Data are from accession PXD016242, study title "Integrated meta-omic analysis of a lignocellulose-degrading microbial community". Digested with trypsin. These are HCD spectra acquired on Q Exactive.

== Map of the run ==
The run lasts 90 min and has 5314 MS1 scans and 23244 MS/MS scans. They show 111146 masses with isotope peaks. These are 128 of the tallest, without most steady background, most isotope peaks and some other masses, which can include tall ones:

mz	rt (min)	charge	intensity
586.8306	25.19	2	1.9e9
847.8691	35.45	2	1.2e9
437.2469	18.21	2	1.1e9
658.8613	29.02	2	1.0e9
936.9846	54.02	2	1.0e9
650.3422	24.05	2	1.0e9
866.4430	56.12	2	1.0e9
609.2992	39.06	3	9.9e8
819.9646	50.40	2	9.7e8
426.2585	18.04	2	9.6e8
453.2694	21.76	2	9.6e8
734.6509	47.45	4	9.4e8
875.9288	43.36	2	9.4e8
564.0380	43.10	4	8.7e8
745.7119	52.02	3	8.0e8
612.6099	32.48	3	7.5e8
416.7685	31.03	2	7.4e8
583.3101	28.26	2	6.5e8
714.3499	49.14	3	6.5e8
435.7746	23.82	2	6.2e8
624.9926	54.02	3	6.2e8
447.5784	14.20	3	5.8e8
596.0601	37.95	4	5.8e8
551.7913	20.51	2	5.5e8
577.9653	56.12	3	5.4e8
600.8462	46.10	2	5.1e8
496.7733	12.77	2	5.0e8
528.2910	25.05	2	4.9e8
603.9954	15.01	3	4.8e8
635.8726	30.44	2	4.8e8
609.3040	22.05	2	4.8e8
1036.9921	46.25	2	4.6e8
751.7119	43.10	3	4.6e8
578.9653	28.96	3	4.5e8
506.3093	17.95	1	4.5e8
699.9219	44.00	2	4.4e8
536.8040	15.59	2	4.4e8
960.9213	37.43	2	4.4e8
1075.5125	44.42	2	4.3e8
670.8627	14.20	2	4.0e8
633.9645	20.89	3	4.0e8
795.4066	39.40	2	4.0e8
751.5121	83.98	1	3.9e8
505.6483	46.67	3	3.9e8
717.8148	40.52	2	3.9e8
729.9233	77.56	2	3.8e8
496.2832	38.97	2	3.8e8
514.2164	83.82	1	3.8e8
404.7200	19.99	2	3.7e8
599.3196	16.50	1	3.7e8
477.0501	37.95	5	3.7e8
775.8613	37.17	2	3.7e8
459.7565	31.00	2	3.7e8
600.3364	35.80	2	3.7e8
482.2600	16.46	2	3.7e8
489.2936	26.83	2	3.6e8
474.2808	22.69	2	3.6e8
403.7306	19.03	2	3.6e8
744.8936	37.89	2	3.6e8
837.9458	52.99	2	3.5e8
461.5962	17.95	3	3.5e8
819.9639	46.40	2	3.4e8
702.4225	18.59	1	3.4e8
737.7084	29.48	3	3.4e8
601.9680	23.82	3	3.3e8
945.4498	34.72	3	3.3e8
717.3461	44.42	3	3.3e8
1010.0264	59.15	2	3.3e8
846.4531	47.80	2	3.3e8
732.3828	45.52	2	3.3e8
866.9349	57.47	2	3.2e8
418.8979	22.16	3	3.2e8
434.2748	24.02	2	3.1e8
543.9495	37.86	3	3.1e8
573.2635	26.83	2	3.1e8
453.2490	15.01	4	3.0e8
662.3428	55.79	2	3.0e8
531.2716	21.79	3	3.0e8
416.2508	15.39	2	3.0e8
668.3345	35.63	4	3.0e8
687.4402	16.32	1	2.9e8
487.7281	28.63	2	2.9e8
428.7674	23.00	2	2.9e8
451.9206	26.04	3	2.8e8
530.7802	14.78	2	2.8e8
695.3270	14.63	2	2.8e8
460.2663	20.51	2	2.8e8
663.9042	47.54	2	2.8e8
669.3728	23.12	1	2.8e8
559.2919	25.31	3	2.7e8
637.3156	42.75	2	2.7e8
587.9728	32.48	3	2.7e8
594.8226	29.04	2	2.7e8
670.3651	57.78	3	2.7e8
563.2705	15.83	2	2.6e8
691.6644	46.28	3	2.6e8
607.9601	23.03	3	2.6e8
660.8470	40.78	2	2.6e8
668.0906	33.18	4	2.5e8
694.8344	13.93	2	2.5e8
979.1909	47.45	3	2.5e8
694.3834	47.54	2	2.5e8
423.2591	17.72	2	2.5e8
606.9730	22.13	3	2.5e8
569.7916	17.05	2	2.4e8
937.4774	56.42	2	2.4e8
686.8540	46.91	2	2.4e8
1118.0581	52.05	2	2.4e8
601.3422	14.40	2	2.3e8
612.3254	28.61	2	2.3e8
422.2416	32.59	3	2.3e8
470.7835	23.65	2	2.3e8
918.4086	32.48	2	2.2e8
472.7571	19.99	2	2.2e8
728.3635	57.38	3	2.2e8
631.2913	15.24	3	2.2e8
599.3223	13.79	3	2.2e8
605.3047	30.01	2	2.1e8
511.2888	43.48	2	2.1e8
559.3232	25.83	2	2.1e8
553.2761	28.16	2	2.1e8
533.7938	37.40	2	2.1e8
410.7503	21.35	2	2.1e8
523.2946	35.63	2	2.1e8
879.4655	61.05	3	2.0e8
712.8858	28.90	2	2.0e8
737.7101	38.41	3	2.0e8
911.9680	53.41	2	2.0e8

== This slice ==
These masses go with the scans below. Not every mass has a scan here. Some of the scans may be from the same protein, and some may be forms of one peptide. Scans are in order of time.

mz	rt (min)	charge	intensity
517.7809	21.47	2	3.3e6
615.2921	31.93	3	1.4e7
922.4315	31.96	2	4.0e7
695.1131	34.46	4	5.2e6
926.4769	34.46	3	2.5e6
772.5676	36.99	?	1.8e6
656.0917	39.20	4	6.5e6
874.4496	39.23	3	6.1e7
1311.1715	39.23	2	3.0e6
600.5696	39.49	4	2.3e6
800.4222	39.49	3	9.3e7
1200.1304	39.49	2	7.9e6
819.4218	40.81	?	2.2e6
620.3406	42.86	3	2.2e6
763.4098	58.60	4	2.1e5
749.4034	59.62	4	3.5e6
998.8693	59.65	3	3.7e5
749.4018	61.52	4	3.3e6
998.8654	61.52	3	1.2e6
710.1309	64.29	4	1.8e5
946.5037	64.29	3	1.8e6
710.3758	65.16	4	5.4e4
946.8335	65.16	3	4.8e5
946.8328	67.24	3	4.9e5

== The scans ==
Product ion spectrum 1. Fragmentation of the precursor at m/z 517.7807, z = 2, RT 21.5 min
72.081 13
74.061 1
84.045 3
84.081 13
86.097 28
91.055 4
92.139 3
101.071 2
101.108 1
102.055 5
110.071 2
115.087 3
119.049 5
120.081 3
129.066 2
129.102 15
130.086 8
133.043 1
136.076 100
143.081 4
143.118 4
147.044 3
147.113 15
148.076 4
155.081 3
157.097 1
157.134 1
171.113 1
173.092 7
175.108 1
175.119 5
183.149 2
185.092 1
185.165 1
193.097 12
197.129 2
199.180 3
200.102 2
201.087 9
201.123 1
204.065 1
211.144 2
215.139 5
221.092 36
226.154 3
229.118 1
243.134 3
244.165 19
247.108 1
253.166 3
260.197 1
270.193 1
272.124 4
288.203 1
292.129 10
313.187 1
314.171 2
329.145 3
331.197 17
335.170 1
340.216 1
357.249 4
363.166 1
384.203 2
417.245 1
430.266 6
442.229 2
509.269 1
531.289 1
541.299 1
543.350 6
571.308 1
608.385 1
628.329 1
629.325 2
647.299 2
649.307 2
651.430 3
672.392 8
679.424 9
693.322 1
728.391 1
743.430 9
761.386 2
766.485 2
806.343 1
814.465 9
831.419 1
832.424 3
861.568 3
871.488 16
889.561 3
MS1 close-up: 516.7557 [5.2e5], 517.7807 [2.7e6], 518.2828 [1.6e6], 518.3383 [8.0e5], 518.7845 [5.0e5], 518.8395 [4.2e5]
Possible identities:
- YGAAEIVSPK (prob. 0.99)
What each peak is: 72.081 [imm. V], 84.045 [imm. E-H2O], 84.081 [imm. K-NH3], 86.097 [imm. L/I], 101.071 [int GA-CO], 101.108 [imm. K], 102.055 [imm. E], 115.087 [int AA-CO], 129.066 [int GA], 129.102 [y1-H2O], 130.086 [y1-NH3], 136.076 [imm. Y], 143.081 [int AA], 147.113 [y1], 157.097 [int SP-CO], 173.092 [int AE-CO], 185.092 [int SP], 193.097 [a2], 200.102 [int GAA], 201.087 [int AE], 215.139 [int EI-CO], 221.092 [b2], 226.154 [y2-H2O], 243.134 [int EI], 244.165 [y2], 272.124 [int AAE], 292.129 [b3], 313.187 [y3-H2O], 314.171 [y3-NH3], 329.145 [int GAAE], 331.197 [y3], 335.170 [a4], 363.166 [b4], 430.266 [y4], 509.269 [prec-NH3++], 543.350 [y5], 672.392 [y6], 743.430 [y7], 814.465 [y8], 871.488 [y9]

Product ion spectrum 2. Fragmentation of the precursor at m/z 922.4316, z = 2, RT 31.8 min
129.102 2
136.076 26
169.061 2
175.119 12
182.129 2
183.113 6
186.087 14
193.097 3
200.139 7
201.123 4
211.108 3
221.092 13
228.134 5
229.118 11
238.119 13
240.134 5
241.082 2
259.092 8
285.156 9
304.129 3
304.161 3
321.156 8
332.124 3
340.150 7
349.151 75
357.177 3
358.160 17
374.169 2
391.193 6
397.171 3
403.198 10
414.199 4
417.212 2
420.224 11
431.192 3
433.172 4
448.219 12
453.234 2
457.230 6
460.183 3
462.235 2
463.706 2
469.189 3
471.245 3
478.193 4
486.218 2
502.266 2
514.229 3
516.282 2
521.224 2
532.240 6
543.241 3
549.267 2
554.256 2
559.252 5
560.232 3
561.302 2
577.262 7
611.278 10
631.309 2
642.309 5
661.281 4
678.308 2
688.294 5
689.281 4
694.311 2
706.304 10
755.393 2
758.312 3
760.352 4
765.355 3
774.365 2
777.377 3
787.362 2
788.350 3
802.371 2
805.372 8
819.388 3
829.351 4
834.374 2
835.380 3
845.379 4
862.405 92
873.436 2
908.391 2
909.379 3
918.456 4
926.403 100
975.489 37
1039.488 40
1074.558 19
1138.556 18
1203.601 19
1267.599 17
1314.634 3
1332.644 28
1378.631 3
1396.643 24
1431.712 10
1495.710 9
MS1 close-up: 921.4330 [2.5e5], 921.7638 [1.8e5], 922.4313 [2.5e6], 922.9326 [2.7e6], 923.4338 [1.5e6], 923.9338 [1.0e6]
Possible identities:
- YGQVEEVLPAM[+15.9949]GYSER (prob. 0.99)
What each peak is: 136.076 [imm. Y], 175.119 [y1], 186.087 [int GQ], 193.097 [a2], 200.139 [int QV-CO], 201.123 [int VE-CO], 211.108 [int VE-H2O], 221.092 [b2], 228.134 [int QV], 229.118 [int VE], 241.082 [int EE-H2O], 259.092 [int EE], 285.156 [int GQV], 304.161 [y2], 321.156 [a3], 332.124 [b3-NH3], 340.150 [int VEE-H2O], 349.151 [b3], 357.177 [int QVE], 358.160 [int VEE], 374.169 [y3-NH3], 391.193 [y3], 414.199 [int GQVE], 420.224 [a4], 431.192 [b4-NH3], 448.219 [b4], 457.230 [int VEEV], 463.706 [y8++], 471.245 [int EEVL], 486.218 [int QVEE], 549.267 [a5], 554.256 [y4], 559.252 [b5-H2O], 560.232 [b5-NH3], 577.262 [b5], 611.278 [y5], 678.308 [a6], 688.294 [b6-H2O], 689.281 [b6-NH3], 694.311 [y6-CH4SO], 706.304 [b6], 758.312 [y6], 765.355 [y7-CH4SO], 777.377 [a7], 787.362 [b7-H2O], 788.350 [b7-NH3], 805.372 [b7], 829.351 [y7], 862.405 [y8-CH4SO], 908.391 [y8-H2O], 909.379 [y8-NH3], 918.456 [b8], 926.403 [y8], 975.489 [y9-CH4SO], 1039.488 [y9], 1074.558 [y10-CH4SO], 1138.556 [y10], 1203.601 [y11-CH4SO], 1267.599 [y11], 1332.644 [y12-CH4SO], 1378.631 [y12-H2O], 1396.643 [y12], 1431.712 [y13-CH4SO], 1495.710 [y13]

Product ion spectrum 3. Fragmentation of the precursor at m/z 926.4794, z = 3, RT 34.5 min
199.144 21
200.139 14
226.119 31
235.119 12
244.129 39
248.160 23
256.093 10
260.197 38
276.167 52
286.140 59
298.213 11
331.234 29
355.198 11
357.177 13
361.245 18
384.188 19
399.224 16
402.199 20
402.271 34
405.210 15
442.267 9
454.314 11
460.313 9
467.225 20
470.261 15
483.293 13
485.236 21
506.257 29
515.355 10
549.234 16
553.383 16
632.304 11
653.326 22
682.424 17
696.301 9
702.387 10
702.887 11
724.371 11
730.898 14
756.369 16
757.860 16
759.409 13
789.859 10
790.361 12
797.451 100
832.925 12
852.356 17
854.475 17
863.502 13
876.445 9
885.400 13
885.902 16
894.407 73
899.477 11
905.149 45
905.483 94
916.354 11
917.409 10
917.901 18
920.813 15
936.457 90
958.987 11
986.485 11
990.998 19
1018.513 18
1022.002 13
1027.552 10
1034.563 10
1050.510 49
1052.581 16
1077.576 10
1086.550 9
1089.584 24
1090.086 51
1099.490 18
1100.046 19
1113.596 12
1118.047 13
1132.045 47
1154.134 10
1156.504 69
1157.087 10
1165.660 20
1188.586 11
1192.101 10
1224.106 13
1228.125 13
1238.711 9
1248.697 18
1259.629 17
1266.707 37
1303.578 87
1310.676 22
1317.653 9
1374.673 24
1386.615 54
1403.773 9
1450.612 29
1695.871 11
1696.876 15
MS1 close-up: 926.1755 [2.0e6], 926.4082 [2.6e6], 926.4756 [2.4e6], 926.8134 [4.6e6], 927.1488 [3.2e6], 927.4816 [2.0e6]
Possible identities:
- RVVVVEDGPTLTHGGM[+15.9949]SYGAGYIAAIK (prob. 0.99)
What each peak is: 260.197 [y2], 298.213 [int VVV], 331.234 [y3], 402.271 [y4], 454.314 [b4], 515.355 [y5], 553.383 [b5], 682.424 [b6], 702.387 [b13++], 702.887 [b13++ isotope], 724.371 [y15-CH4SO++], 730.898 [b14++], 756.369 [y15++], 759.409 [b15++], 797.451 [b7], 832.925 [b16++], 854.475 [b8], 863.502 [y9], 876.445 [b17++], 905.149 [prec-CH4SO+++], 905.483 [prec-CH4SO+++ isotope], 920.813 [prec-NH3+++], 986.485 [b19++], 990.998 [y20++], 1022.002 [b20++], 1034.563 [b10-H2O], 1050.510 [b21++], 1052.581 [b10], 1113.596 [y11], 1132.045 [b22++], 1165.660 [b11], 1188.586 [b23++], 1224.106 [b24++], 1238.711 [a12], 1248.697 [b12-H2O], 1259.629 [b25++], 1266.707 [b12], 1310.676 [y14-CH4SO], 1317.653 [y13], 1374.673 [y14], 1403.773 [b13]

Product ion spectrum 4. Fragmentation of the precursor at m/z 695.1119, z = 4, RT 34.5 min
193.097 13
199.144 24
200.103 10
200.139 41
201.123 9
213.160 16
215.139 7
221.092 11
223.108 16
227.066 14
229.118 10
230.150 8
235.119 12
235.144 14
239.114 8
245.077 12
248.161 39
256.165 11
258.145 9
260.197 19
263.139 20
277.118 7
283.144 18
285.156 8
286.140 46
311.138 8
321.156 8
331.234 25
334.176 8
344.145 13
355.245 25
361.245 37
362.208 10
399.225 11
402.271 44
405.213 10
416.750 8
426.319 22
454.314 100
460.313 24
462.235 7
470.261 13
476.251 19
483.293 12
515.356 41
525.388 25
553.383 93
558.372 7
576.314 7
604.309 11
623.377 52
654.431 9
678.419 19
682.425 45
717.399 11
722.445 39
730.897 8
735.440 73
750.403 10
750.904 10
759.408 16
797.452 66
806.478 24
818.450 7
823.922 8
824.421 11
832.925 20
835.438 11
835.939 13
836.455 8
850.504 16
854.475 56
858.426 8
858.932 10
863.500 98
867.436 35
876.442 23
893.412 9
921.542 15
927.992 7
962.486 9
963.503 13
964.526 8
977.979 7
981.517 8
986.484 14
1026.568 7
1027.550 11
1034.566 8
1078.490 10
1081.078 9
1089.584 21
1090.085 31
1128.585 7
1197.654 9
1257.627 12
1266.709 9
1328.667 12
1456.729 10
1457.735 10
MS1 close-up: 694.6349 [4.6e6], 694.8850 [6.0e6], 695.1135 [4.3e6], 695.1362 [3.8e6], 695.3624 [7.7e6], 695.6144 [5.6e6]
The same neutral mass as scan 3, at another charge and at about the same time. Shared peaks include that scan's b16++, b17++, b19++, y2, y3, y4, y5 and y9.
Possible identities:
- RVVVVEDGPTLTHGGM[+15.9949]SYGAGYIAAIK (prob. 0.99)
What each peak is: 193.097 [int YG-CO], 199.144 [int VV], 201.123 [int VE-CO], 215.139 [int TL], 221.092 [int YG], 227.066 [int ED-H2O], 229.118 [int VE], 239.114 [int TH], 245.077 [int ED], 256.165 [int IAA], 260.197 [y2], 331.234 [y3], 334.176 [int GYI], 344.145 [int VED], 355.245 [b3], 402.271 [y4], 405.213 [int AGYI], 426.319 [a4], 454.314 [b4], 515.356 [y5], 525.388 [a5], 553.383 [b5], 654.431 [a6], 678.419 [y6], 682.425 [b6], 730.897 [b14++], 735.440 [y7], 750.403 [b15-H2O++], 750.904 [b15-H2O++ isotope], 759.408 [b15++], 797.452 [b7], 806.478 [y8], 823.922 [b16-H2O++], 824.421 [b16-H2O++ isotope], 832.925 [b16++], 854.475 [b8], 863.500 [y9], 867.436 [b17-H2O++], 876.442 [b17++], 962.486 [y19++], 977.979 [b19-NH3++], 986.484 [b19++], 1026.568 [y10], 1034.566 [b10-H2O], 1266.709 [b12]
Another precursor seems to contribute: GQVLAKPGSIKPHTYFEAQVYVLTK (4+, m/z 694.39): 248.161 [y2], 285.156 [b3], 361.245 [y3], 460.313 [y4], 623.377 [y5], 722.445 [y6], 850.504 [y7], 921.542 [y8], 1197.654 [y10]

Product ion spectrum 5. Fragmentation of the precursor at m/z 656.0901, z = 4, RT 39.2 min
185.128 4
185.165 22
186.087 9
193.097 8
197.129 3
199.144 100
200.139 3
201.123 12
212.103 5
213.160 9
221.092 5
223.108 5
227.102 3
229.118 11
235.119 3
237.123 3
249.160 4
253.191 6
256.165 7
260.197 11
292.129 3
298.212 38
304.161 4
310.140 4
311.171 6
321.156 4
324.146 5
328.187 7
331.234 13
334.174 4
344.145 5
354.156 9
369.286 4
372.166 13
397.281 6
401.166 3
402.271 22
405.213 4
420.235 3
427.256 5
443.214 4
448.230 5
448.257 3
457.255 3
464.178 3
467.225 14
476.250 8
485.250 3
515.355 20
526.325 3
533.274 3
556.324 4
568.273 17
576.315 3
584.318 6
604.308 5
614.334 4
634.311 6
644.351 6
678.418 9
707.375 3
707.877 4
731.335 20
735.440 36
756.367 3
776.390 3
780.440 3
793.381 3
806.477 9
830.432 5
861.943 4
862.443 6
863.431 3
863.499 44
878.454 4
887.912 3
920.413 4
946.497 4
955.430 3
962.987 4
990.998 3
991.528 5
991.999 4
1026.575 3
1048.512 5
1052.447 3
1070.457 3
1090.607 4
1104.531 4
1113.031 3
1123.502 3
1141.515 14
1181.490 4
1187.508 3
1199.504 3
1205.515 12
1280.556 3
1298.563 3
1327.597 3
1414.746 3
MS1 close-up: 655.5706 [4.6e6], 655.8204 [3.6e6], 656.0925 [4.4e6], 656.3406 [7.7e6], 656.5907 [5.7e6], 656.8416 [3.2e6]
Relative to scan 3, this peptide measures about 156.09 Da lighter. Shared peaks include scan 3's y2, y3, y4, y5, y9, y15++ and y20++.
Possible identities:
- VVVVEDGPTLTHGGM[+15.9949]SYGAGYIAAIK (prob. 0.99)
What each peak is: 185.128 [int IA], 186.087 [int GAG], 193.097 [int YG-CO], 199.144 [b2], 201.123 [int VE-CO], 221.092 [int YG], 229.118 [int VE], 256.165 [int IAA], 260.197 [y2], 292.129 [int YGA], 298.212 [b3], 328.187 [int VVE], 331.234 [y3], 334.174 [int GYI], 344.145 [int VED], 369.286 [a4], 397.281 [b4], 401.166 [int VEDG], 402.271 [y4], 405.213 [int AGYI], 427.256 [int VVVE], 443.214 [int VVED], 515.355 [y5], 526.325 [b5], 678.418 [y6], 735.440 [y7], 756.367 [y15++], 806.477 [y8], 863.431 [y17++], 863.499 [y9], 878.454 [b9-H2O], 990.998 [y20++], 1048.512 [y21++], 1113.031 [y22++]

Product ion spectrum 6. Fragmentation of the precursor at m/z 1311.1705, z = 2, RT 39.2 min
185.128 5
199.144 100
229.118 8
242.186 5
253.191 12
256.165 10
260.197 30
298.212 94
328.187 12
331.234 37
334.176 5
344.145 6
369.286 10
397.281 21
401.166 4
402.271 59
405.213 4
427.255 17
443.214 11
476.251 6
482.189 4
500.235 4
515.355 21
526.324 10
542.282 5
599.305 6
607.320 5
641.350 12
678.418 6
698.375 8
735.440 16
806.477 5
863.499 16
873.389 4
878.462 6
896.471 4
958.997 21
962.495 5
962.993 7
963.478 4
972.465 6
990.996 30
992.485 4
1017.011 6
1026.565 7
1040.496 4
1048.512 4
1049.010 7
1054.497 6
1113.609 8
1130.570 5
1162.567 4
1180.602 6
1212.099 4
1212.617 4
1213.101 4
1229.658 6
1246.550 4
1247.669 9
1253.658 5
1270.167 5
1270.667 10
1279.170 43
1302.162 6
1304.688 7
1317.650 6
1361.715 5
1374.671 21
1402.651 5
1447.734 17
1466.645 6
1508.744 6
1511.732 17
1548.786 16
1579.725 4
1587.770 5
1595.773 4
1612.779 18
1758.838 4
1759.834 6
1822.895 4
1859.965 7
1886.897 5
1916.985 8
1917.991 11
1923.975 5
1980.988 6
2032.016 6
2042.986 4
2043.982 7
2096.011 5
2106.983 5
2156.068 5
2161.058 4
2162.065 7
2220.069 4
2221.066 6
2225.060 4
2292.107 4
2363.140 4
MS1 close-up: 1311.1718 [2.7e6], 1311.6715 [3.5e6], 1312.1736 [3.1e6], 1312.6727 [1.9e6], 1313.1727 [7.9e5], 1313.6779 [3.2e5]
The same neutral mass as scan 5, in a different charge state and at about the same time. Shared peaks include that scan's y4, y5, y6, y7, y8, y9, y20++ and y21++.
Possible identities:
- VVVVEDGPTLTHGGM[+15.9949]SYGAGYIAAIK (prob. 0.99)
What each peak is: 185.128 [int IA], 199.144 [b2], 229.118 [int VE], 242.186 [y2-H2O], 256.165 [int IAA], 260.197 [y2], 298.212 [b3], 328.187 [int VVE], 331.234 [y3], 334.176 [int GYI], 344.145 [int VED], 369.286 [a4], 397.281 [b4], 401.166 [int VEDG], 402.271 [y4], 405.213 [int AGYI], 427.255 [int VVVE], 443.214 [int VVED], 515.355 [y5], 526.324 [b5], 607.320 [int PTLTHG], 641.350 [b6], 678.418 [y6], 698.375 [b7], 735.440 [y7], 806.477 [y8], 863.499 [y9], 878.462 [b9-H2O], 896.471 [b9], 958.997 [y20-CH4SO++], 962.495 [y19++], 962.993 [y19++ isotope], 972.465 [b20++], 990.996 [y20++], 1026.565 [y10], 1048.512 [y21++], 1049.010 [y21++ isotope], 1130.570 [y23-CH4SO++], 1162.567 [y23++], 1212.099 [y24++], 1229.658 [b12-H2O], 1247.669 [b12], 1253.658 [y13-CH4SO], 1279.170 [prec-CH4SO++], 1302.162 [prec-H2O++], 1304.688 [b13], 1317.650 [y13], 1361.715 [b14], 1374.671 [y14], 1447.734 [y15-CH4SO], 1508.744 [b15], 1511.732 [y15], 1548.786 [y16-CH4SO], 1595.773 [b16], 1612.779 [y16], 1758.838 [b17], 1759.834 [b17 isotope], 1822.895 [b19-CH4SO], 1859.965 [y19-CH4SO], 1886.897 [b19], 1916.985 [y20-CH4SO], 1917.991 [y20-CH4SO isotope], 1923.975 [y19], 1980.988 [y20], 2032.016 [y21-CH4SO], 2042.986 [b21-CH4SO], 2043.982 [b21-CH4SO isotope], 2096.011 [y21], 2106.983 [b21], 2156.068 [b22-CH4SO], 2161.058 [y22-CH4SO], 2162.065 [y22-CH4SO isotope], 2220.069 [b22], 2221.066 [b22 isotope], 2225.060 [y22]

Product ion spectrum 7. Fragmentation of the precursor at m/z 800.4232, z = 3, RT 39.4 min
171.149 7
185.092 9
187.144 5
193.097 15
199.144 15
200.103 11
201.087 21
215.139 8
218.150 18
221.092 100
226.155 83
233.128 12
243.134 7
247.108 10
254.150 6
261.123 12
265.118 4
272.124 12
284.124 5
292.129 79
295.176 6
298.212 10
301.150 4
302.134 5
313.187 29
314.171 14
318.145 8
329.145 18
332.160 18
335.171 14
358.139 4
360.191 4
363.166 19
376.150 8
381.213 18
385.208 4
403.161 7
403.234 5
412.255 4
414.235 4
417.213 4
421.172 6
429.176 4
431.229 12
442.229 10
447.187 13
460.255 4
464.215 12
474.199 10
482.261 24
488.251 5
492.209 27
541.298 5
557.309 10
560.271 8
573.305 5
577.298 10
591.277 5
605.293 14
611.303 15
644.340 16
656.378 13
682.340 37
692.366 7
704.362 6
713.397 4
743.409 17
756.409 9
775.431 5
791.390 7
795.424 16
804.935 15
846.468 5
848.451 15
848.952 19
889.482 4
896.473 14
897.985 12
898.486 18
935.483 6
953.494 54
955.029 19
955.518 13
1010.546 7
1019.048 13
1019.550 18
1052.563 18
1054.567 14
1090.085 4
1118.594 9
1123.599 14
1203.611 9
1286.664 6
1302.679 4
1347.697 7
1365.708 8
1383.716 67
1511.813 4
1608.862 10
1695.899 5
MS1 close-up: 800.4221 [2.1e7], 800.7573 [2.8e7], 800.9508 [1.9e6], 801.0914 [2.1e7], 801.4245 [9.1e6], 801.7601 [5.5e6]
Relative to scan 1, this peptide measures about 1364.70 Da heavier. Recurring here: scan 1's b2, b3 and b4. Shifted by that mass: scan 1's y1 to 1511.813 (y14 here), y2 to 1608.862 (y15 here), y3 to 1695.899 (y16 here).
Possible identities:
- YGAAEIVSPKPYAVGTIAETYAK (prob. 0.99)
What each peak is: 185.092 [int SP], 187.144 [int TI-CO], 193.097 [a2], 200.103 [int GAA], 201.087 [int AE], 215.139 [int TI], 218.150 [y2], 221.092 [b2], 226.155 [int PK], 233.128 [int PY-CO], 243.134 [int EI], 247.108 [int TY-H2O], 261.123 [int PY], 265.118 [int TY], 272.124 [int AAE], 284.124 [int AET-H2O], 292.129 [b3], 295.176 [int SPK-H2O], 302.134 [int AET], 313.187 [int SPK], 314.171 [int AEI], 329.145 [int GAAE], 332.160 [int PYA], 335.171 [a4], 363.166 [b4], 381.213 [y3], 385.208 [int AAEI], 412.255 [int VSPK], 431.229 [int PYAV], 460.255 [int KPYA], 464.215 [a5], 474.199 [b5-H2O], 482.261 [y4], 488.251 [int PYAVG], 492.209 [b5], 557.309 [int PKPYA], 577.298 [a6], 605.293 [b6], 611.303 [y5], 656.378 [int PKPYAV], 682.340 [y6], 692.366 [y13++], 704.362 [b7], 756.409 [y14++], 791.390 [b8], 795.424 [y7], 804.935 [y15++], 848.451 [y16++], 848.952 [y16++ isotope], 896.473 [y8], 897.985 [y17++], 898.486 [y17++ isotope], 935.483 [y9-H2O], 953.494 [y9], 1019.048 [y19++], 1019.550 [y19++ isotope], 1052.563 [y10], 1054.567 [y20++], 1090.085 [y21++], 1118.594 [y22++], 1123.599 [y11], 1286.664 [y12], 1347.697 [b13], 1365.708 [y13-H2O], 1383.716 [y13], 1511.813 [y14], 1608.862 [y15], 1695.899 [y16]

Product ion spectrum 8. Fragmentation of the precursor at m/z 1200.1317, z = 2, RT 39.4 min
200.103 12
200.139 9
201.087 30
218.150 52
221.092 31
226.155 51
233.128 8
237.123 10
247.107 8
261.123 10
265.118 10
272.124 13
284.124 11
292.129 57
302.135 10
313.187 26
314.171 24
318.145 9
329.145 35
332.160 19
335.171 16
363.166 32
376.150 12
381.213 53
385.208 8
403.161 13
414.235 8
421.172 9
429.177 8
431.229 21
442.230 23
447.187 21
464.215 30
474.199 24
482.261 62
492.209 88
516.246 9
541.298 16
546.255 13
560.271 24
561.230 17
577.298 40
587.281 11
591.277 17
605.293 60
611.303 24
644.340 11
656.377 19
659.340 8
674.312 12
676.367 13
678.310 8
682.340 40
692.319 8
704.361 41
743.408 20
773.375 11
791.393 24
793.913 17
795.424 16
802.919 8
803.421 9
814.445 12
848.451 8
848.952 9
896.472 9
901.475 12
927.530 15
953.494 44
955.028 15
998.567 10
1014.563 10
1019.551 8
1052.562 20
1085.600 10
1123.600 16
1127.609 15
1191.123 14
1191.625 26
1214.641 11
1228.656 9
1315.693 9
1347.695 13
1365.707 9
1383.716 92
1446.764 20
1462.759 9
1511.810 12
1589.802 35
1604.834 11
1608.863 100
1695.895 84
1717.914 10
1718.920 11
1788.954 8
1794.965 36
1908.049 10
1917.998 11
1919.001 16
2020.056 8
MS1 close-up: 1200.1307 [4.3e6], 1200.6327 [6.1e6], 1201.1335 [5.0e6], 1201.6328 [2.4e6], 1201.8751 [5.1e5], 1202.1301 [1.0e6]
The same neutral mass as scan 7, at another charge and at about the same time. Recurring here: that scan's y9, y10, y11, y13, y14, y15, y16 and y16++.
Possible identities:
- YGAAEIVSPKPYAVGTIAETYAK (prob. 0.99)
What each peak is: 200.103 [int GAA], 200.139 [y2-H2O], 201.087 [int AE], 218.150 [y2], 221.092 [b2], 226.155 [int PK], 233.128 [int PY-CO], 237.123 [int TY-CO], 247.107 [int TY-H2O], 261.123 [int PY], 265.118 [int TY], 272.124 [int AAE], 284.124 [int AET-H2O], 292.129 [b3], 302.135 [int AET], 313.187 [int SPK], 314.171 [int AEI], 329.145 [int GAAE], 332.160 [int PYA], 335.171 [a4], 363.166 [b4], 381.213 [y3], 385.208 [int AAEI], 431.229 [int PYAV], 464.215 [a5], 474.199 [b5-H2O], 482.261 [y4], 492.209 [b5], 577.298 [a6], 587.281 [b6-H2O], 605.293 [b6], 611.303 [y5], 656.377 [int PKPYAV], 676.367 [a7], 682.340 [y6], 704.361 [b7], 791.393 [b8], 793.913 [b16-H2O++], 795.424 [y7], 802.919 [b16++], 803.421 [b16++ isotope], 848.451 [y16++], 848.952 [y16++ isotope], 896.472 [y8], 953.494 [y9], 1052.562 [y10], 1123.600 [y11], 1191.123 [prec-H2O++], 1191.625 [prec-NH3++], 1347.695 [b13], 1365.707 [y13-H2O], 1383.716 [y13], 1446.764 [b14], 1511.810 [y14], 1604.834 [b16], 1608.863 [y15], 1695.895 [y16], 1717.914 [b17], 1718.920 [b17 isotope], 1788.954 [b18], 1794.965 [y17], 1908.049 [y18], 1917.998 [b19], 1919.001 [b19 isotope], 2020.056 [y19-NH3]

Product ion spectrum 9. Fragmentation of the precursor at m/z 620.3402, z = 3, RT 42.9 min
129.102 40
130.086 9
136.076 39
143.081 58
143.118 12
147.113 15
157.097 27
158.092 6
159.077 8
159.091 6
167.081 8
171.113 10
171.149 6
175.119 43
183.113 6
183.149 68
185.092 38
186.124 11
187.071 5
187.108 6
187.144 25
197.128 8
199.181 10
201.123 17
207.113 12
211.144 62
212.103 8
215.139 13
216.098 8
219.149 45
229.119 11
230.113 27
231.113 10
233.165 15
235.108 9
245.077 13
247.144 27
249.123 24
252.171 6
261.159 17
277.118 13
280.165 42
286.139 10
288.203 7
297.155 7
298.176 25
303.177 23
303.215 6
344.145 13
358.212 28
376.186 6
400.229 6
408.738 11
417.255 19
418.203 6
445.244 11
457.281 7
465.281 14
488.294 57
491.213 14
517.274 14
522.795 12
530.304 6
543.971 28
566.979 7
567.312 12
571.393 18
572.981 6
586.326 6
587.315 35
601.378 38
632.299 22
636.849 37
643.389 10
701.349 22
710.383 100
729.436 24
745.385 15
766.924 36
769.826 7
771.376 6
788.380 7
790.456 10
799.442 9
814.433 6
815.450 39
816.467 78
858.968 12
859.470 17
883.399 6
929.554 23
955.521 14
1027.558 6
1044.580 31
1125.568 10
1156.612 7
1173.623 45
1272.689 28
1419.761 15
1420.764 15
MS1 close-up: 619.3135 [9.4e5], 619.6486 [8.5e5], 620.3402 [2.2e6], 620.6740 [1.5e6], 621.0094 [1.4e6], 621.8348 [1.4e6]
Possible identities:
- AASPLFVEDISQIANKR (prob. 0.99)
What each peak is: 143.081 [b2], 157.097 [int SP-CO], 158.092 [y1-NH3], 159.077 [int AS], 167.081 [int SP-H2O], 175.119 [y1], 183.113 [int IS-H2O], 183.149 [int PL-CO], 185.092 [int SP], 201.123 [int IS], 211.144 [int PL], 212.103 [b3-H2O], 216.098 [int SQ], 219.149 [int FV-CO], 229.119 [int VE], 230.113 [b3], 233.165 [int LF-CO], 245.077 [int ED], 247.144 [int FV], 261.159 [int LF], 280.165 [int SPL-H2O], 298.176 [int SPL], 303.215 [y2], 344.145 [int VED], 358.212 [int PLF], 376.186 [int FVE], 400.229 [y3-NH3], 408.738 [y7++], 417.255 [y3], 445.244 [int SPLF], 457.281 [int PLFV], 465.281 [y8++], 488.294 [y4], 491.213 [int FVED], 522.795 [y9++], 543.971 [y14+++], 572.981 [y15+++], 586.326 [int PLFVE], 587.315 [b6], 601.378 [y5], 636.849 [y11++], 701.349 [int PLFVED], 710.383 [y12++], 729.436 [y6], 766.924 [y13++], 799.442 [y7-NH3], 815.450 [y14++], 816.467 [y7], 858.968 [y15++], 859.470 [y15++ isotope], 929.554 [y8], 1027.558 [y9-NH3], 1044.580 [y9], 1173.623 [y10], 1272.689 [y11], 1419.761 [y12], 1420.764 [y12 isotope]

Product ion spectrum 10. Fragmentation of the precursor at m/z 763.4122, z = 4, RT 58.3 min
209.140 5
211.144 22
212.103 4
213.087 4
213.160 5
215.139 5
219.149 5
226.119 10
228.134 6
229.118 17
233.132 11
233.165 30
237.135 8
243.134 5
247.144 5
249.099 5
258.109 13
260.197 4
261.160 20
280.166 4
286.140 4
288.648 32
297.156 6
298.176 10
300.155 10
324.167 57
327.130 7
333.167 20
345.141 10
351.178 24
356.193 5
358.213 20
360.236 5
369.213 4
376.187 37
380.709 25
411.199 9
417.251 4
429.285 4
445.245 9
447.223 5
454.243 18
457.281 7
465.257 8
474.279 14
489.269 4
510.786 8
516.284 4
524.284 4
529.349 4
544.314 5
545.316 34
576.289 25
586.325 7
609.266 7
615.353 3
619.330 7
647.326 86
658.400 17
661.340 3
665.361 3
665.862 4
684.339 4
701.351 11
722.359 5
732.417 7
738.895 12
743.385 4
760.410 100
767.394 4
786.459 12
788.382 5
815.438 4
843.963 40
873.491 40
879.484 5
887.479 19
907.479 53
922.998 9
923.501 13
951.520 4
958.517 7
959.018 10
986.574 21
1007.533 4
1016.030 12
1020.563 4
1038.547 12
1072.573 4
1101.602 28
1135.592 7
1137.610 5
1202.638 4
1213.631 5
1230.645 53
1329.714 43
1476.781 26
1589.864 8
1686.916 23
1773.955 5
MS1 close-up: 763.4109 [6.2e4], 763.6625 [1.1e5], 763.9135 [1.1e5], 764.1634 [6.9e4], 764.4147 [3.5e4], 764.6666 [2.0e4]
Possible identities:
- HVNPQAIFIDAASPLFVEDISQIANK[+57.0215]R (prob. 0.75)
What each peak is: 209.140 [a2], 211.144 [int PL], 212.103 [int NP], 219.149 [int FV-CO], 226.119 [int PQ], 229.118 [int ID], 233.165 [int IF-CO], 237.135 [b2], 247.144 [int FV], 258.109 [int DAA], 261.160 [int IF], 280.166 [int SPL-H2O], 288.648 [b5++], 297.156 [int PQA], 298.176 [int SPL], 300.155 [int IDA], 324.167 [b6++], 333.167 [b3-H2O], 345.141 [int DAAS], 351.178 [b3], 358.213 [int PLF], 360.236 [y2], 369.213 [int ASPL], 376.187 [int FID], 380.709 [b7++], 411.199 [int NPQA], 445.245 [int SPLF], 447.223 [int FIDA], 454.243 [b8++], 457.281 [int PLFV], 474.279 [y3], 489.269 [int IFID], 510.786 [b9++], 545.316 [y4], 576.289 [b5], 586.325 [int PLFVE], 619.330 [a6], 647.326 [b6], 658.400 [y5], 665.361 [y11++], 665.862 [y11++ isotope], 701.351 [int PLFVED], 732.417 [a7], 738.895 [y12++], 743.385 [b7-NH3], 760.410 [b7], 786.459 [y6], 843.963 [y14++], 873.491 [y7], 879.484 [a8], 887.479 [y15++], 907.479 [b8], 922.998 [y16++], 923.501 [y16++ isotope], 958.517 [y17++], 959.018 [y17++ isotope], 986.574 [y8], 1016.030 [y18++], 1020.563 [b9], 1072.573 [y19++], 1101.602 [y9], 1135.592 [b10], 1202.638 [y21++], 1230.645 [y10], 1329.714 [y11], 1476.781 [y12], 1589.864 [y13], 1686.916 [y14], 1773.955 [y15]

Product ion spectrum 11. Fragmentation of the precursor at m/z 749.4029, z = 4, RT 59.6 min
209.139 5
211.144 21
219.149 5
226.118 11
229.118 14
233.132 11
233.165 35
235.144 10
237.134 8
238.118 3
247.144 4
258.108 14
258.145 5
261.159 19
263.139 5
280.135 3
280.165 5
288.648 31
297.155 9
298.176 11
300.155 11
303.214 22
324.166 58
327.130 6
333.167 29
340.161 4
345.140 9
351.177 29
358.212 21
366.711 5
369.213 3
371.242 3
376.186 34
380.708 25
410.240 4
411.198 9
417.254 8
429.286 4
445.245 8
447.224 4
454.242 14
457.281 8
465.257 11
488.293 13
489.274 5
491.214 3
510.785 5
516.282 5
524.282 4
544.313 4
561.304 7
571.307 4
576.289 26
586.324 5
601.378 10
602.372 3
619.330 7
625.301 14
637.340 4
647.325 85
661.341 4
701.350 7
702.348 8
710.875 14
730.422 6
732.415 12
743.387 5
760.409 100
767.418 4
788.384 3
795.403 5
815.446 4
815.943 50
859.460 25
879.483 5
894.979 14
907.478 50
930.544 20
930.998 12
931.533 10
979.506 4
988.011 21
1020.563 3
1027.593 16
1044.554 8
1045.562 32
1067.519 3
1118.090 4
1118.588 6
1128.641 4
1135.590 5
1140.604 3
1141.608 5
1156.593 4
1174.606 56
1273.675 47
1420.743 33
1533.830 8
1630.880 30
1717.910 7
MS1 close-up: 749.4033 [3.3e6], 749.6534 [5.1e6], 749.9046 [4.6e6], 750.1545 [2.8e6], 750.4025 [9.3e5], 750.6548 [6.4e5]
Against scan 9, this peptide measures about 1135.58 Da heavier. Recurring here: scan 9's y2, y3, y4 and y5.
Possible identities:
- HVNPQAIFIDAASPLFVEDISQ[+0.9840]IANKR (prob. 0.98)
What each peak is: 209.139 [a2], 211.144 [int PL], 219.149 [int FV-CO], 226.118 [int PQ], 229.118 [int ID], 233.165 [int IF-CO], 237.134 [b2], 247.144 [int FV], 258.108 [int DAA], 261.159 [int IF], 280.135 [b5-NH3++], 280.165 [int SPL-H2O], 288.648 [b5++], 297.155 [int PQA], 298.176 [int SPL], 300.155 [int IDA], 303.214 [y2], 324.166 [b6++], 333.167 [b3-H2O], 340.161 [int NPQ], 345.140 [int DAAS], 351.177 [b3], 358.212 [int PLF], 369.213 [int ASPL], 376.186 [int FID], 380.708 [b7++], 410.240 [int PQAI], 411.198 [int NPQA], 417.254 [y3], 445.245 [int SPLF], 447.224 [int FIDA], 454.242 [b8++], 457.281 [int PLFV], 488.293 [y4], 489.274 [int IFID], 491.214 [int FVED], 510.785 [b9++], 576.289 [b5], 586.324 [int PLFVE], 601.378 [y5], 619.330 [a6], 637.340 [y11++], 647.325 [b6], 701.350 [int PLFVED], 710.875 [y12++], 730.422 [y6], 732.415 [a7], 743.387 [b7-NH3], 760.409 [b7], 767.418 [y13++], 815.943 [y14++], 859.460 [y15++], 879.483 [a8], 894.979 [y16++], 907.478 [b8], 930.544 [y8], 979.506 [y18-NH3++], 988.011 [y18++], 1020.563 [b9], 1044.554 [y19++], 1045.562 [y9], 1118.090 [y20++], 1118.588 [y20++ isotope], 1135.590 [b10], 1156.593 [y10-H2O], 1174.606 [y10], 1273.675 [y11], 1420.743 [y12], 1533.830 [y13], 1630.880 [y14], 1717.910 [y15]

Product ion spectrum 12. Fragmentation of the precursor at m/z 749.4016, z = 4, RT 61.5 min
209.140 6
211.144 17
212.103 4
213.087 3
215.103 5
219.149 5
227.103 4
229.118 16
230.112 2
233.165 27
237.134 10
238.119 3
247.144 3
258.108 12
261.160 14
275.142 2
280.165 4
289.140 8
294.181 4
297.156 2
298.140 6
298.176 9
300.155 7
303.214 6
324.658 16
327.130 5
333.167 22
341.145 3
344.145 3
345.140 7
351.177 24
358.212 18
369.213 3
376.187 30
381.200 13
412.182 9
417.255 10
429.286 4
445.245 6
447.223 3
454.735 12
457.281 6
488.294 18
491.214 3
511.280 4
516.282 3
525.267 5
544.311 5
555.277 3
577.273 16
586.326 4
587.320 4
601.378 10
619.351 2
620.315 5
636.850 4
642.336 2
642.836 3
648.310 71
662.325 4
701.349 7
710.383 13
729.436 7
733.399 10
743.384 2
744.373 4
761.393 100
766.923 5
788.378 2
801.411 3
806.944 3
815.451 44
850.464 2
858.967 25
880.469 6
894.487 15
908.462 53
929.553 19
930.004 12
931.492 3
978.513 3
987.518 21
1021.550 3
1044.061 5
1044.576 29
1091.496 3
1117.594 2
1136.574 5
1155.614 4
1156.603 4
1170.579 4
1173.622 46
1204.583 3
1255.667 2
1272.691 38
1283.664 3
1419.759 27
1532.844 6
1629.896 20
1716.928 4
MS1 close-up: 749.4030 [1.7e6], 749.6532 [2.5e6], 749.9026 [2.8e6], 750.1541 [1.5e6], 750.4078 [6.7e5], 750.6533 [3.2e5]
Same precursor as scan 11, but 2 min later. A modification may sit on another residue here, which would move the fragments between the two sites. Recurring here: scan 11's b2, b3, y2, y3, y4 and y5.
Possible identities:
- HVNPQ[+0.9840]AIFIDAASPLFVEDISQIANKR (prob. 0.95)
What each peak is: 209.140 [a2], 211.144 [int PL], 212.103 [int NP], 219.149 [int FV-CO], 227.103 [int PQ[+0.9840]], 229.118 [int ID], 230.112 [int AAS], 233.165 [int IF-CO], 237.134 [b2], 247.144 [int FV], 258.108 [int DAA], 261.160 [int IF], 280.165 [int SPL-H2O], 289.140 [b5++], 298.140 [int PQ[+0.9840]A], 298.176 [int SPL], 300.155 [int IDA], 303.214 [y2], 324.658 [b6++], 333.167 [b3-H2O], 341.145 [int NPQ[+0.9840]], 344.145 [int VED], 345.140 [int DAAS], 351.177 [b3], 358.212 [int PLF], 369.213 [int ASPL], 376.187 [int FID], 381.200 [b7++], 412.182 [int NPQ[+0.9840]A], 417.255 [y3], 445.245 [int SPLF], 447.223 [int FIDA], 454.735 [b8++], 457.281 [int PLFV], 488.294 [y4], 491.214 [int FVED], 511.280 [b9++], 577.273 [b5], 586.326 [int PLFVE], 587.320 [y10++], 601.378 [y5], 620.315 [a6], 636.850 [y11++], 648.310 [b6], 701.349 [int PLFVED], 710.383 [y12++], 729.436 [y6], 733.399 [a7], 743.384 [b7-H2O], 744.373 [b7-NH3], 761.393 [b7], 766.923 [y13++], 806.944 [y14-NH3++], 815.451 [y14++], 858.967 [y15++], 880.469 [a8], 894.487 [y16++], 908.462 [b8], 929.553 [y8], 930.004 [y17++], 978.513 [y18-H2O++], 987.518 [y18++], 1021.550 [b9], 1044.061 [y19++], 1044.576 [y9], 1117.594 [y20++], 1136.574 [b10], 1155.614 [y10-H2O], 1156.603 [y10-NH3], 1173.622 [y10], 1255.667 [y11-NH3], 1272.691 [y11], 1419.759 [y12], 1532.844 [y13], 1629.896 [y14], 1716.928 [y15]

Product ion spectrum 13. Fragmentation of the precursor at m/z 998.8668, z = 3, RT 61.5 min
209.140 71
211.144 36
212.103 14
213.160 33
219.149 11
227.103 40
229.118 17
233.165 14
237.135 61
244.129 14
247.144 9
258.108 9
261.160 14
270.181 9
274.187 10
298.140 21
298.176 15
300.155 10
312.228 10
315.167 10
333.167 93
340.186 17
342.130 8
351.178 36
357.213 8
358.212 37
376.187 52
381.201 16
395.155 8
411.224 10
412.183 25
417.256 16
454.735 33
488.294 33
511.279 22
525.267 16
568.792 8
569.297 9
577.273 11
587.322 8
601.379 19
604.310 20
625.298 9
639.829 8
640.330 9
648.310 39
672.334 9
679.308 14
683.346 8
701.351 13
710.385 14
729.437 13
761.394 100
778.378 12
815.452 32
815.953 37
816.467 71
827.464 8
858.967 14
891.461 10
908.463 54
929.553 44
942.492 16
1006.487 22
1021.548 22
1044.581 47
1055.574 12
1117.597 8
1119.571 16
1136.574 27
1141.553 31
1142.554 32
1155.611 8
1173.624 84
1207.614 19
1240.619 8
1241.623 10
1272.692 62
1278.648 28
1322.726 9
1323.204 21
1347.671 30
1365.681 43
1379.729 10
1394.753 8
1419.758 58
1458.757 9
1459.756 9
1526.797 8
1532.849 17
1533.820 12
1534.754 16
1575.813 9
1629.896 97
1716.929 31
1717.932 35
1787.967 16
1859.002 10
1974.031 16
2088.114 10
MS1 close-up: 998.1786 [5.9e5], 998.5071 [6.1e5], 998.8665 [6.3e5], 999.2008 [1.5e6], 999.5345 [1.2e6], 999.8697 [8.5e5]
Same neutral mass as scan 12, at another charge and at about the same time. Recurring here: that scan's y12, y12++, y13, y14, y14++, y15, y15++ and y20++.
Possible identities:
- HVNPQ[+0.9840]AIFIDAASPLFVEDISQIANKR (prob. 0.95)
What each peak is: 209.140 [a2], 211.144 [int PL], 212.103 [int NP], 219.149 [int FV-CO], 227.103 [int PQ[+0.9840]], 229.118 [int ID], 233.165 [int IF-CO], 237.135 [b2], 247.144 [int FV], 258.108 [int DAA], 261.160 [int IF], 298.140 [int PQ[+0.9840]A], 298.176 [int SPL], 300.155 [int IDA], 333.167 [b3-H2O], 351.178 [b3], 358.212 [int PLF], 376.187 [int FID], 381.201 [b7++], 411.224 [int PQ[+0.9840]AI], 412.183 [int NPQ[+0.9840]A], 417.256 [y3], 454.735 [b8++], 488.294 [y4], 511.279 [b9++], 568.792 [b10++], 569.297 [b10++ isotope], 577.273 [b5], 601.379 [y5], 604.310 [b11++], 639.829 [b12++], 640.330 [b12++ isotope], 648.310 [b6], 683.346 [b13++], 701.351 [int PLFVED], 710.385 [y12++], 729.437 [y6], 761.394 [b7], 815.452 [y14++], 815.953 [y14++ isotope], 816.467 [y7], 858.967 [y15++], 908.463 [b8], 929.553 [y8], 1021.548 [b9], 1044.581 [y9], 1117.597 [y20++], 1136.574 [b10], 1155.611 [y10-H2O], 1173.624 [y10], 1207.614 [b11], 1272.692 [y11], 1278.648 [b12], 1347.671 [b13-H2O], 1365.681 [b13], 1379.729 [y25++], 1419.758 [y12], 1532.849 [y13], 1575.813 [b15], 1629.896 [y14], 1716.929 [y15], 1717.932 [y15 isotope], 1787.967 [y16], 1859.002 [y17], 1974.031 [y18]

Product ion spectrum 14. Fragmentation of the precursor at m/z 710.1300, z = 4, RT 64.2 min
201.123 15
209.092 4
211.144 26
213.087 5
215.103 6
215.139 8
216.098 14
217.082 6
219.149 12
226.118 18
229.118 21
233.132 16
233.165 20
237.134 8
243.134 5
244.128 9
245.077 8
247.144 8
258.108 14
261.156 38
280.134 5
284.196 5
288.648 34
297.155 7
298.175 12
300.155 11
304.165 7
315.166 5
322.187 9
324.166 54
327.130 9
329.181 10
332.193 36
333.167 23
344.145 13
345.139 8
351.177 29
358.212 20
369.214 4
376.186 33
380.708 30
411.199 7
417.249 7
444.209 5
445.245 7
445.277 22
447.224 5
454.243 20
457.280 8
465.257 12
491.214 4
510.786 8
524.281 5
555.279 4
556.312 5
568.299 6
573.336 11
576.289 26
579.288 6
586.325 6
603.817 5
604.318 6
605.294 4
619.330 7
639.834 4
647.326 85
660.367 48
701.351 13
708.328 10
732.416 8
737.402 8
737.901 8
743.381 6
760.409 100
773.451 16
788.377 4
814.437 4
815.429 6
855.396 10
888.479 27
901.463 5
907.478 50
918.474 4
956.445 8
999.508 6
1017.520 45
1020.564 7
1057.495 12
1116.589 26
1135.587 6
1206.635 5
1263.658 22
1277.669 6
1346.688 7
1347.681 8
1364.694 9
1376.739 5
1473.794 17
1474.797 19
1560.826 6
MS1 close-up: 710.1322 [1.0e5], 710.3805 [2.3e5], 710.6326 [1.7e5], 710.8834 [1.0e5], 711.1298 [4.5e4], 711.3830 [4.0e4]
Compared with scan 11, this peptide measures about 157.09 Da lighter. The peaks in common include scan 11's b6++, b7, b7++, b8, b8++, b9, b9++ and b10. Shifted by that mass: that scan's y6 to 573.336 (y5 here), y8 to 773.451 (y7 here), y9 to 888.479 (y8 here), y10 to 1017.520 (y9 here), y11 to 1116.589 (y10 here).
Possible identities:
- HVNPQAIFIDAASPLFVEDISQIANK (prob. 0.99)
What each peak is: 201.123 [int IS], 211.144 [int PL], 216.098 [int SQ], 217.082 [int ED-CO], 219.149 [int FV-CO], 226.118 [int PQ], 229.118 [int ID], 237.134 [b2], 244.128 [y2-NH3], 245.077 [int ED], 247.144 [int FV], 258.108 [int DAA], 261.156 [y2], 280.134 [b5-NH3++], 288.648 [b5++], 297.155 [int PQA], 298.175 [int SPL], 300.155 [int IDA], 315.166 [y3-NH3], 324.166 [b6++], 329.181 [int ISQ], 332.193 [y3], 333.167 [b3-H2O], 344.145 [int VED], 345.139 [int DAAS], 351.177 [b3], 358.212 [int PLF], 369.214 [int ASPL], 376.186 [int FID], 380.708 [b7++], 411.199 [int NPQA], 444.209 [int DISQ], 445.245 [int SPLF], 445.277 [y4], 447.224 [int FIDA], 454.243 [b8++], 457.280 [int PLFV], 491.214 [int FVED], 510.786 [b9++], 556.312 [y5-NH3], 568.299 [b10++], 573.336 [y5], 576.289 [b5], 586.325 [int PLFVE], 603.817 [b11++], 604.318 [b11++ isotope], 619.330 [a6], 647.326 [b6], 660.367 [y6], 701.351 [int PLFVED], 732.416 [a7], 737.402 [y13++], 737.901 [y13++ isotope], 743.381 [b7-NH3], 760.409 [b7], 773.451 [y7], 888.479 [y8], 907.478 [b8], 999.508 [y9-H2O], 1017.520 [y9], 1020.564 [b9], 1116.589 [y10], 1135.587 [b10], 1206.635 [b11], 1263.658 [y11], 1277.669 [b12], 1346.688 [b13-H2O], 1347.681 [b13-NH3], 1364.694 [b13], 1376.739 [y12], 1473.794 [y13], 1474.797 [y13 isotope], 1560.826 [y14]

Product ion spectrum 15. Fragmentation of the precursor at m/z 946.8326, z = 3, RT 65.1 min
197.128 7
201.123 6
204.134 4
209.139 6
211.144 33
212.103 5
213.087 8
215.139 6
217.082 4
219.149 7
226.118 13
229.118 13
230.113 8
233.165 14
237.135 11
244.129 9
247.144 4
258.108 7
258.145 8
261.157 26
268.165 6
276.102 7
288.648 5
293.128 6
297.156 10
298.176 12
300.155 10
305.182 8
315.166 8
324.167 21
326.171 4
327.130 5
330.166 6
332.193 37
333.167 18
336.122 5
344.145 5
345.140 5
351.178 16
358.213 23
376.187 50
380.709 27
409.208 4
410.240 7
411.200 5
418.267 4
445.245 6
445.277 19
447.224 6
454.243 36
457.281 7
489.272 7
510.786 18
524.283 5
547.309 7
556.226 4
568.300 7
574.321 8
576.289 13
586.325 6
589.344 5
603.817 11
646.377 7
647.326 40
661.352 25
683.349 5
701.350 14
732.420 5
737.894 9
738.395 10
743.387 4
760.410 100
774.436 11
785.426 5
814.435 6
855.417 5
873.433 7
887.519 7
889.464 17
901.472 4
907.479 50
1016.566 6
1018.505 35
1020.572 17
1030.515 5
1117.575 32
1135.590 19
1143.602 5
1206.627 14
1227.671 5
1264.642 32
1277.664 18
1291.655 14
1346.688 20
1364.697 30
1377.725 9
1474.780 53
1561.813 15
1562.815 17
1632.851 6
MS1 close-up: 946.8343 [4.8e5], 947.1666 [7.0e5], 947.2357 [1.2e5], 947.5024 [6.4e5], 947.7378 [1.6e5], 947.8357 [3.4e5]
Relative to scan 14, this peptide measures about 0.99 Da heavier. Shared peaks include that scan's b10++, b11, b11++, b12, b13, y2, y3 and y4. Shifted by that mass: scan 14's y5 to 574.321, y6 to 661.352, y7 to 774.436, y8 to 889.464, y9 to 1018.505.
Possible identities:
- HVNPQAIFIDAASPLFVEDISQ[+0.9840]IANK (prob. 0.99)
What each peak is: 201.123 [int IS], 209.139 [a2], 211.144 [int PL], 212.103 [int NP], 217.082 [int SQ[+0.9840]], 219.149 [int FV-CO], 226.118 [int PQ], 229.118 [int ID], 230.113 [int AAS], 237.135 [b2], 244.129 [y2-NH3], 247.144 [int FV], 258.108 [int DAA], 261.157 [y2], 288.648 [b5++], 297.156 [int PQA], 298.176 [int SPL], 300.155 [int IDA], 315.166 [y3-NH3], 324.167 [b6++], 330.166 [int ISQ[+0.9840]], 332.193 [y3], 333.167 [b3-H2O], 344.145 [int VED], 345.140 [int DAAS], 351.178 [b3], 358.213 [int PLF], 376.187 [int FID], 380.709 [b7++], 410.240 [int PQAI], 411.200 [int NPQA], 445.245 [int SPLF], 445.277 [y4], 447.224 [int FIDA], 454.243 [b8++], 457.281 [int PLFV], 489.272 [int IFID], 510.786 [b9++], 568.300 [b10++], 574.321 [y5], 576.289 [b5], 586.325 [int PLFVE], 603.817 [b11++], 647.326 [b6], 661.352 [y6], 701.350 [int PLFVED], 732.420 [a7], 737.894 [y13++], 738.395 [y13++ isotope], 743.387 [b7-NH3], 760.410 [b7], 774.436 [y7], 889.464 [y8], 907.479 [b8], 1018.505 [y9], 1020.572 [b9], 1117.575 [y10], 1135.590 [b10], 1206.627 [b11], 1264.642 [y11], 1277.664 [b12], 1346.688 [b25++], 1364.697 [b13], 1377.725 [y12], 1474.780 [y13], 1561.813 [y14], 1562.815 [y14 isotope], 1632.851 [y15]

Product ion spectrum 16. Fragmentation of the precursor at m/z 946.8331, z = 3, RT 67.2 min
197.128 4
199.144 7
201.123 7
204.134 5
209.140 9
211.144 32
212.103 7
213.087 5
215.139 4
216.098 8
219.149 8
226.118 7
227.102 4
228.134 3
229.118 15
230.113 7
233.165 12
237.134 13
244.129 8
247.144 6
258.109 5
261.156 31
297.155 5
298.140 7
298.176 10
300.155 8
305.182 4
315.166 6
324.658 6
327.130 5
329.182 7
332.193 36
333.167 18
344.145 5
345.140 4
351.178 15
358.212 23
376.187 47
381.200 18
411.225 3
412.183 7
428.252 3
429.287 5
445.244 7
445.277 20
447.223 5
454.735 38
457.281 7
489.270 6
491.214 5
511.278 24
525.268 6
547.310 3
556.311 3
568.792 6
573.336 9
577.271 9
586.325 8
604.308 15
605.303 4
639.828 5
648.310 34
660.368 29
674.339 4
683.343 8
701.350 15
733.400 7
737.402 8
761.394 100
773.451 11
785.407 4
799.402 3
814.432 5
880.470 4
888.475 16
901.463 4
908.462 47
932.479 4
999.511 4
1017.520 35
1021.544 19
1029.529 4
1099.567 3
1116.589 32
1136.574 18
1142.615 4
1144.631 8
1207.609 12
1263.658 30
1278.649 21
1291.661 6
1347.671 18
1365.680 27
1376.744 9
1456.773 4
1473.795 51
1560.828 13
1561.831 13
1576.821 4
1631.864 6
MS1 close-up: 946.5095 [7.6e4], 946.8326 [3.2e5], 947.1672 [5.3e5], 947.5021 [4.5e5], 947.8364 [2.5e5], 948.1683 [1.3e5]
Same precursor as scan 15, but 2 min later. A modification may sit on another residue here, which would move the fragments between the two sites. The peaks in common include that scan's b2, b3, y2, y3 and y4.
Possible identities:
- HVNPQ[+0.9840]AIFIDAASPLFVEDISQIANK (prob. 0.95)
What each peak is: 201.123 [int IS], 209.140 [a2], 211.144 [int PL], 212.103 [int NP], 216.098 [int SQ], 219.149 [int FV-CO], 227.102 [int PQ[+0.9840]], 229.118 [int ID], 230.113 [int AAS], 237.134 [b2], 244.129 [y2-NH3], 247.144 [int FV], 258.109 [int DAA], 261.156 [y2], 298.140 [int PQ[+0.9840]A], 298.176 [int SPL], 300.155 [int IDA], 315.166 [y3-NH3], 324.658 [b6++], 329.182 [int ISQ], 332.193 [y3], 333.167 [b3-H2O], 344.145 [int VED], 345.140 [int DAAS], 351.178 [b3], 358.212 [int PLF], 376.187 [int FID], 381.200 [b7++], 411.225 [int PQ[+0.9840]AI], 412.183 [int NPQ[+0.9840]A], 428.252 [y4-NH3], 445.244 [int SPLF], 445.277 [y4], 447.223 [int FIDA], 454.735 [b8++], 457.281 [int PLFV], 489.270 [int IFID], 491.214 [int FVED], 511.278 [b9++], 556.311 [y5-NH3], 568.792 [b10++], 573.336 [y5], 577.271 [b5], 586.325 [int PLFVE], 604.308 [b11++], 639.828 [b12++], 648.310 [b6], 660.368 [y6], 674.339 [b13-H2O++], 683.343 [b13++], 701.350 [int PLFVED], 733.400 [a7], 737.402 [y13++], 761.394 [b7], 773.451 [y7], 880.470 [a8], 888.475 [y8], 908.462 [b8], 999.511 [y9-H2O], 1017.520 [y9], 1021.544 [b9], 1099.567 [y10-NH3], 1116.589 [y10], 1136.574 [b10], 1207.609 [b11], 1263.658 [y11], 1278.649 [b12], 1347.671 [b13-H2O], 1365.680 [b13], 1376.744 [y12], 1456.773 [y13-NH3], 1473.795 [y13], 1560.828 [y14], 1561.831 [y14 isotope], 1631.864 [y15]

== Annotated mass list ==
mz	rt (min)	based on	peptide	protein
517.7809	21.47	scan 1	YGAAEIVSPK	CobW/HypB/UreG nucleotide-binding domain-containing protein (B5Y9F3)
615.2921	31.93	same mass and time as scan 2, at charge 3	YGQVEEVLPAM[+15.9949]GYSER	CobW/HypB/UreG nucleotide-binding domain-containing protein (B5Y9F3)
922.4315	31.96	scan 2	YGQVEEVLPAM[+15.9949]GYSER	CobW/HypB/UreG nucleotide-binding domain-containing protein (B5Y9F3)
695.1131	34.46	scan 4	RVVVVEDGPTLTHGGM[+15.9949]SYGAGYIAAIK	CobW/HypB/UreG nucleotide-binding domain-containing protein (B5Y9F3)
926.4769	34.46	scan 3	RVVVVEDGPTLTHGGM[+15.9949]SYGAGYIAAIK	CobW/HypB/UreG nucleotide-binding domain-containing protein (B5Y9F3)
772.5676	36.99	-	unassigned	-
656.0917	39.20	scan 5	VVVVEDGPTLTHGGM[+15.9949]SYGAGYIAAIK	CobW/HypB/UreG nucleotide-binding domain-containing protein (B5Y9F3)
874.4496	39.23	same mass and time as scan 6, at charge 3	VVVVEDGPTLTHGGM[+15.9949]SYGAGYIAAIK	CobW/HypB/UreG nucleotide-binding domain-containing protein (B5Y9F3)
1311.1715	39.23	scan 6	VVVVEDGPTLTHGGM[+15.9949]SYGAGYIAAIK	CobW/HypB/UreG nucleotide-binding domain-containing protein (B5Y9F3)
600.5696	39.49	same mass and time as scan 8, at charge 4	YGAAEIVSPKPYAVGTIAETYAK	CobW/HypB/UreG nucleotide-binding domain-containing protein (B5Y9F3)
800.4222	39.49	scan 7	YGAAEIVSPKPYAVGTIAETYAK	CobW/HypB/UreG nucleotide-binding domain-containing protein (B5Y9F3)
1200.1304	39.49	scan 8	YGAAEIVSPKPYAVGTIAETYAK	CobW/HypB/UreG nucleotide-binding domain-containing protein (B5Y9F3)
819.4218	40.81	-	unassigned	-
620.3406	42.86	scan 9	AASPLFVEDISQIANKR	CobW/HypB/UreG nucleotide-binding domain-containing protein (B5Y9F3)
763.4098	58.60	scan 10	HVNPQAIFIDAASPLFVEDISQIANK[+57.0215]R (uncertain)	CobW/HypB/UreG nucleotide-binding domain-containing protein (B5Y9F3), if the peptide is right
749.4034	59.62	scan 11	HVNPQAIFIDAASPLFVEDISQ[+0.9840]IANKR	CobW/HypB/UreG nucleotide-binding domain-containing protein (B5Y9F3)
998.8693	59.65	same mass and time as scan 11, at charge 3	HVNPQAIFIDAASPLFVEDISQ[+0.9840]IANKR	CobW/HypB/UreG nucleotide-binding domain-containing protein (B5Y9F3)
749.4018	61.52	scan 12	HVNPQ[+0.9840]AIFIDAASPLFVEDISQIANKR	CobW/HypB/UreG nucleotide-binding domain-containing protein (B5Y9F3)
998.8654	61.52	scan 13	HVNPQ[+0.9840]AIFIDAASPLFVEDISQIANKR	CobW/HypB/UreG nucleotide-binding domain-containing protein (B5Y9F3)
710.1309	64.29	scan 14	HVNPQAIFIDAASPLFVEDISQIANK	CobW/HypB/UreG nucleotide-binding domain-containing protein (B5Y9F3)
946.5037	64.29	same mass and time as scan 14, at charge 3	HVNPQAIFIDAASPLFVEDISQIANK	CobW/HypB/UreG nucleotide-binding domain-containing protein (B5Y9F3)
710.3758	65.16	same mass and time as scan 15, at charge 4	HVNPQAIFIDAASPLFVEDISQ[+0.9840]IANK	CobW/HypB/UreG nucleotide-binding domain-containing protein (B5Y9F3)
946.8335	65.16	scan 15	HVNPQAIFIDAASPLFVEDISQ[+0.9840]IANK	CobW/HypB/UreG nucleotide-binding domain-containing protein (B5Y9F3)
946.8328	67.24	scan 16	HVNPQ[+0.9840]AIFIDAASPLFVEDISQIANK	CobW/HypB/UreG nucleotide-binding domain-containing protein (B5Y9F3)

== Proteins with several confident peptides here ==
- Scans 1, 2, 3, 4, 5, 6, 7, 8, 9, 11, 12, 13, 14, 15 and 16: 8 peptides of CobW/HypB/UreG nucleotide-binding domain-containing protein (COPRO5265_1089, B5Y9F3, Coprothermobacter proteolyticus). These scans cover residues 287-378 of its 438 residues. Scan 10 may belong here too.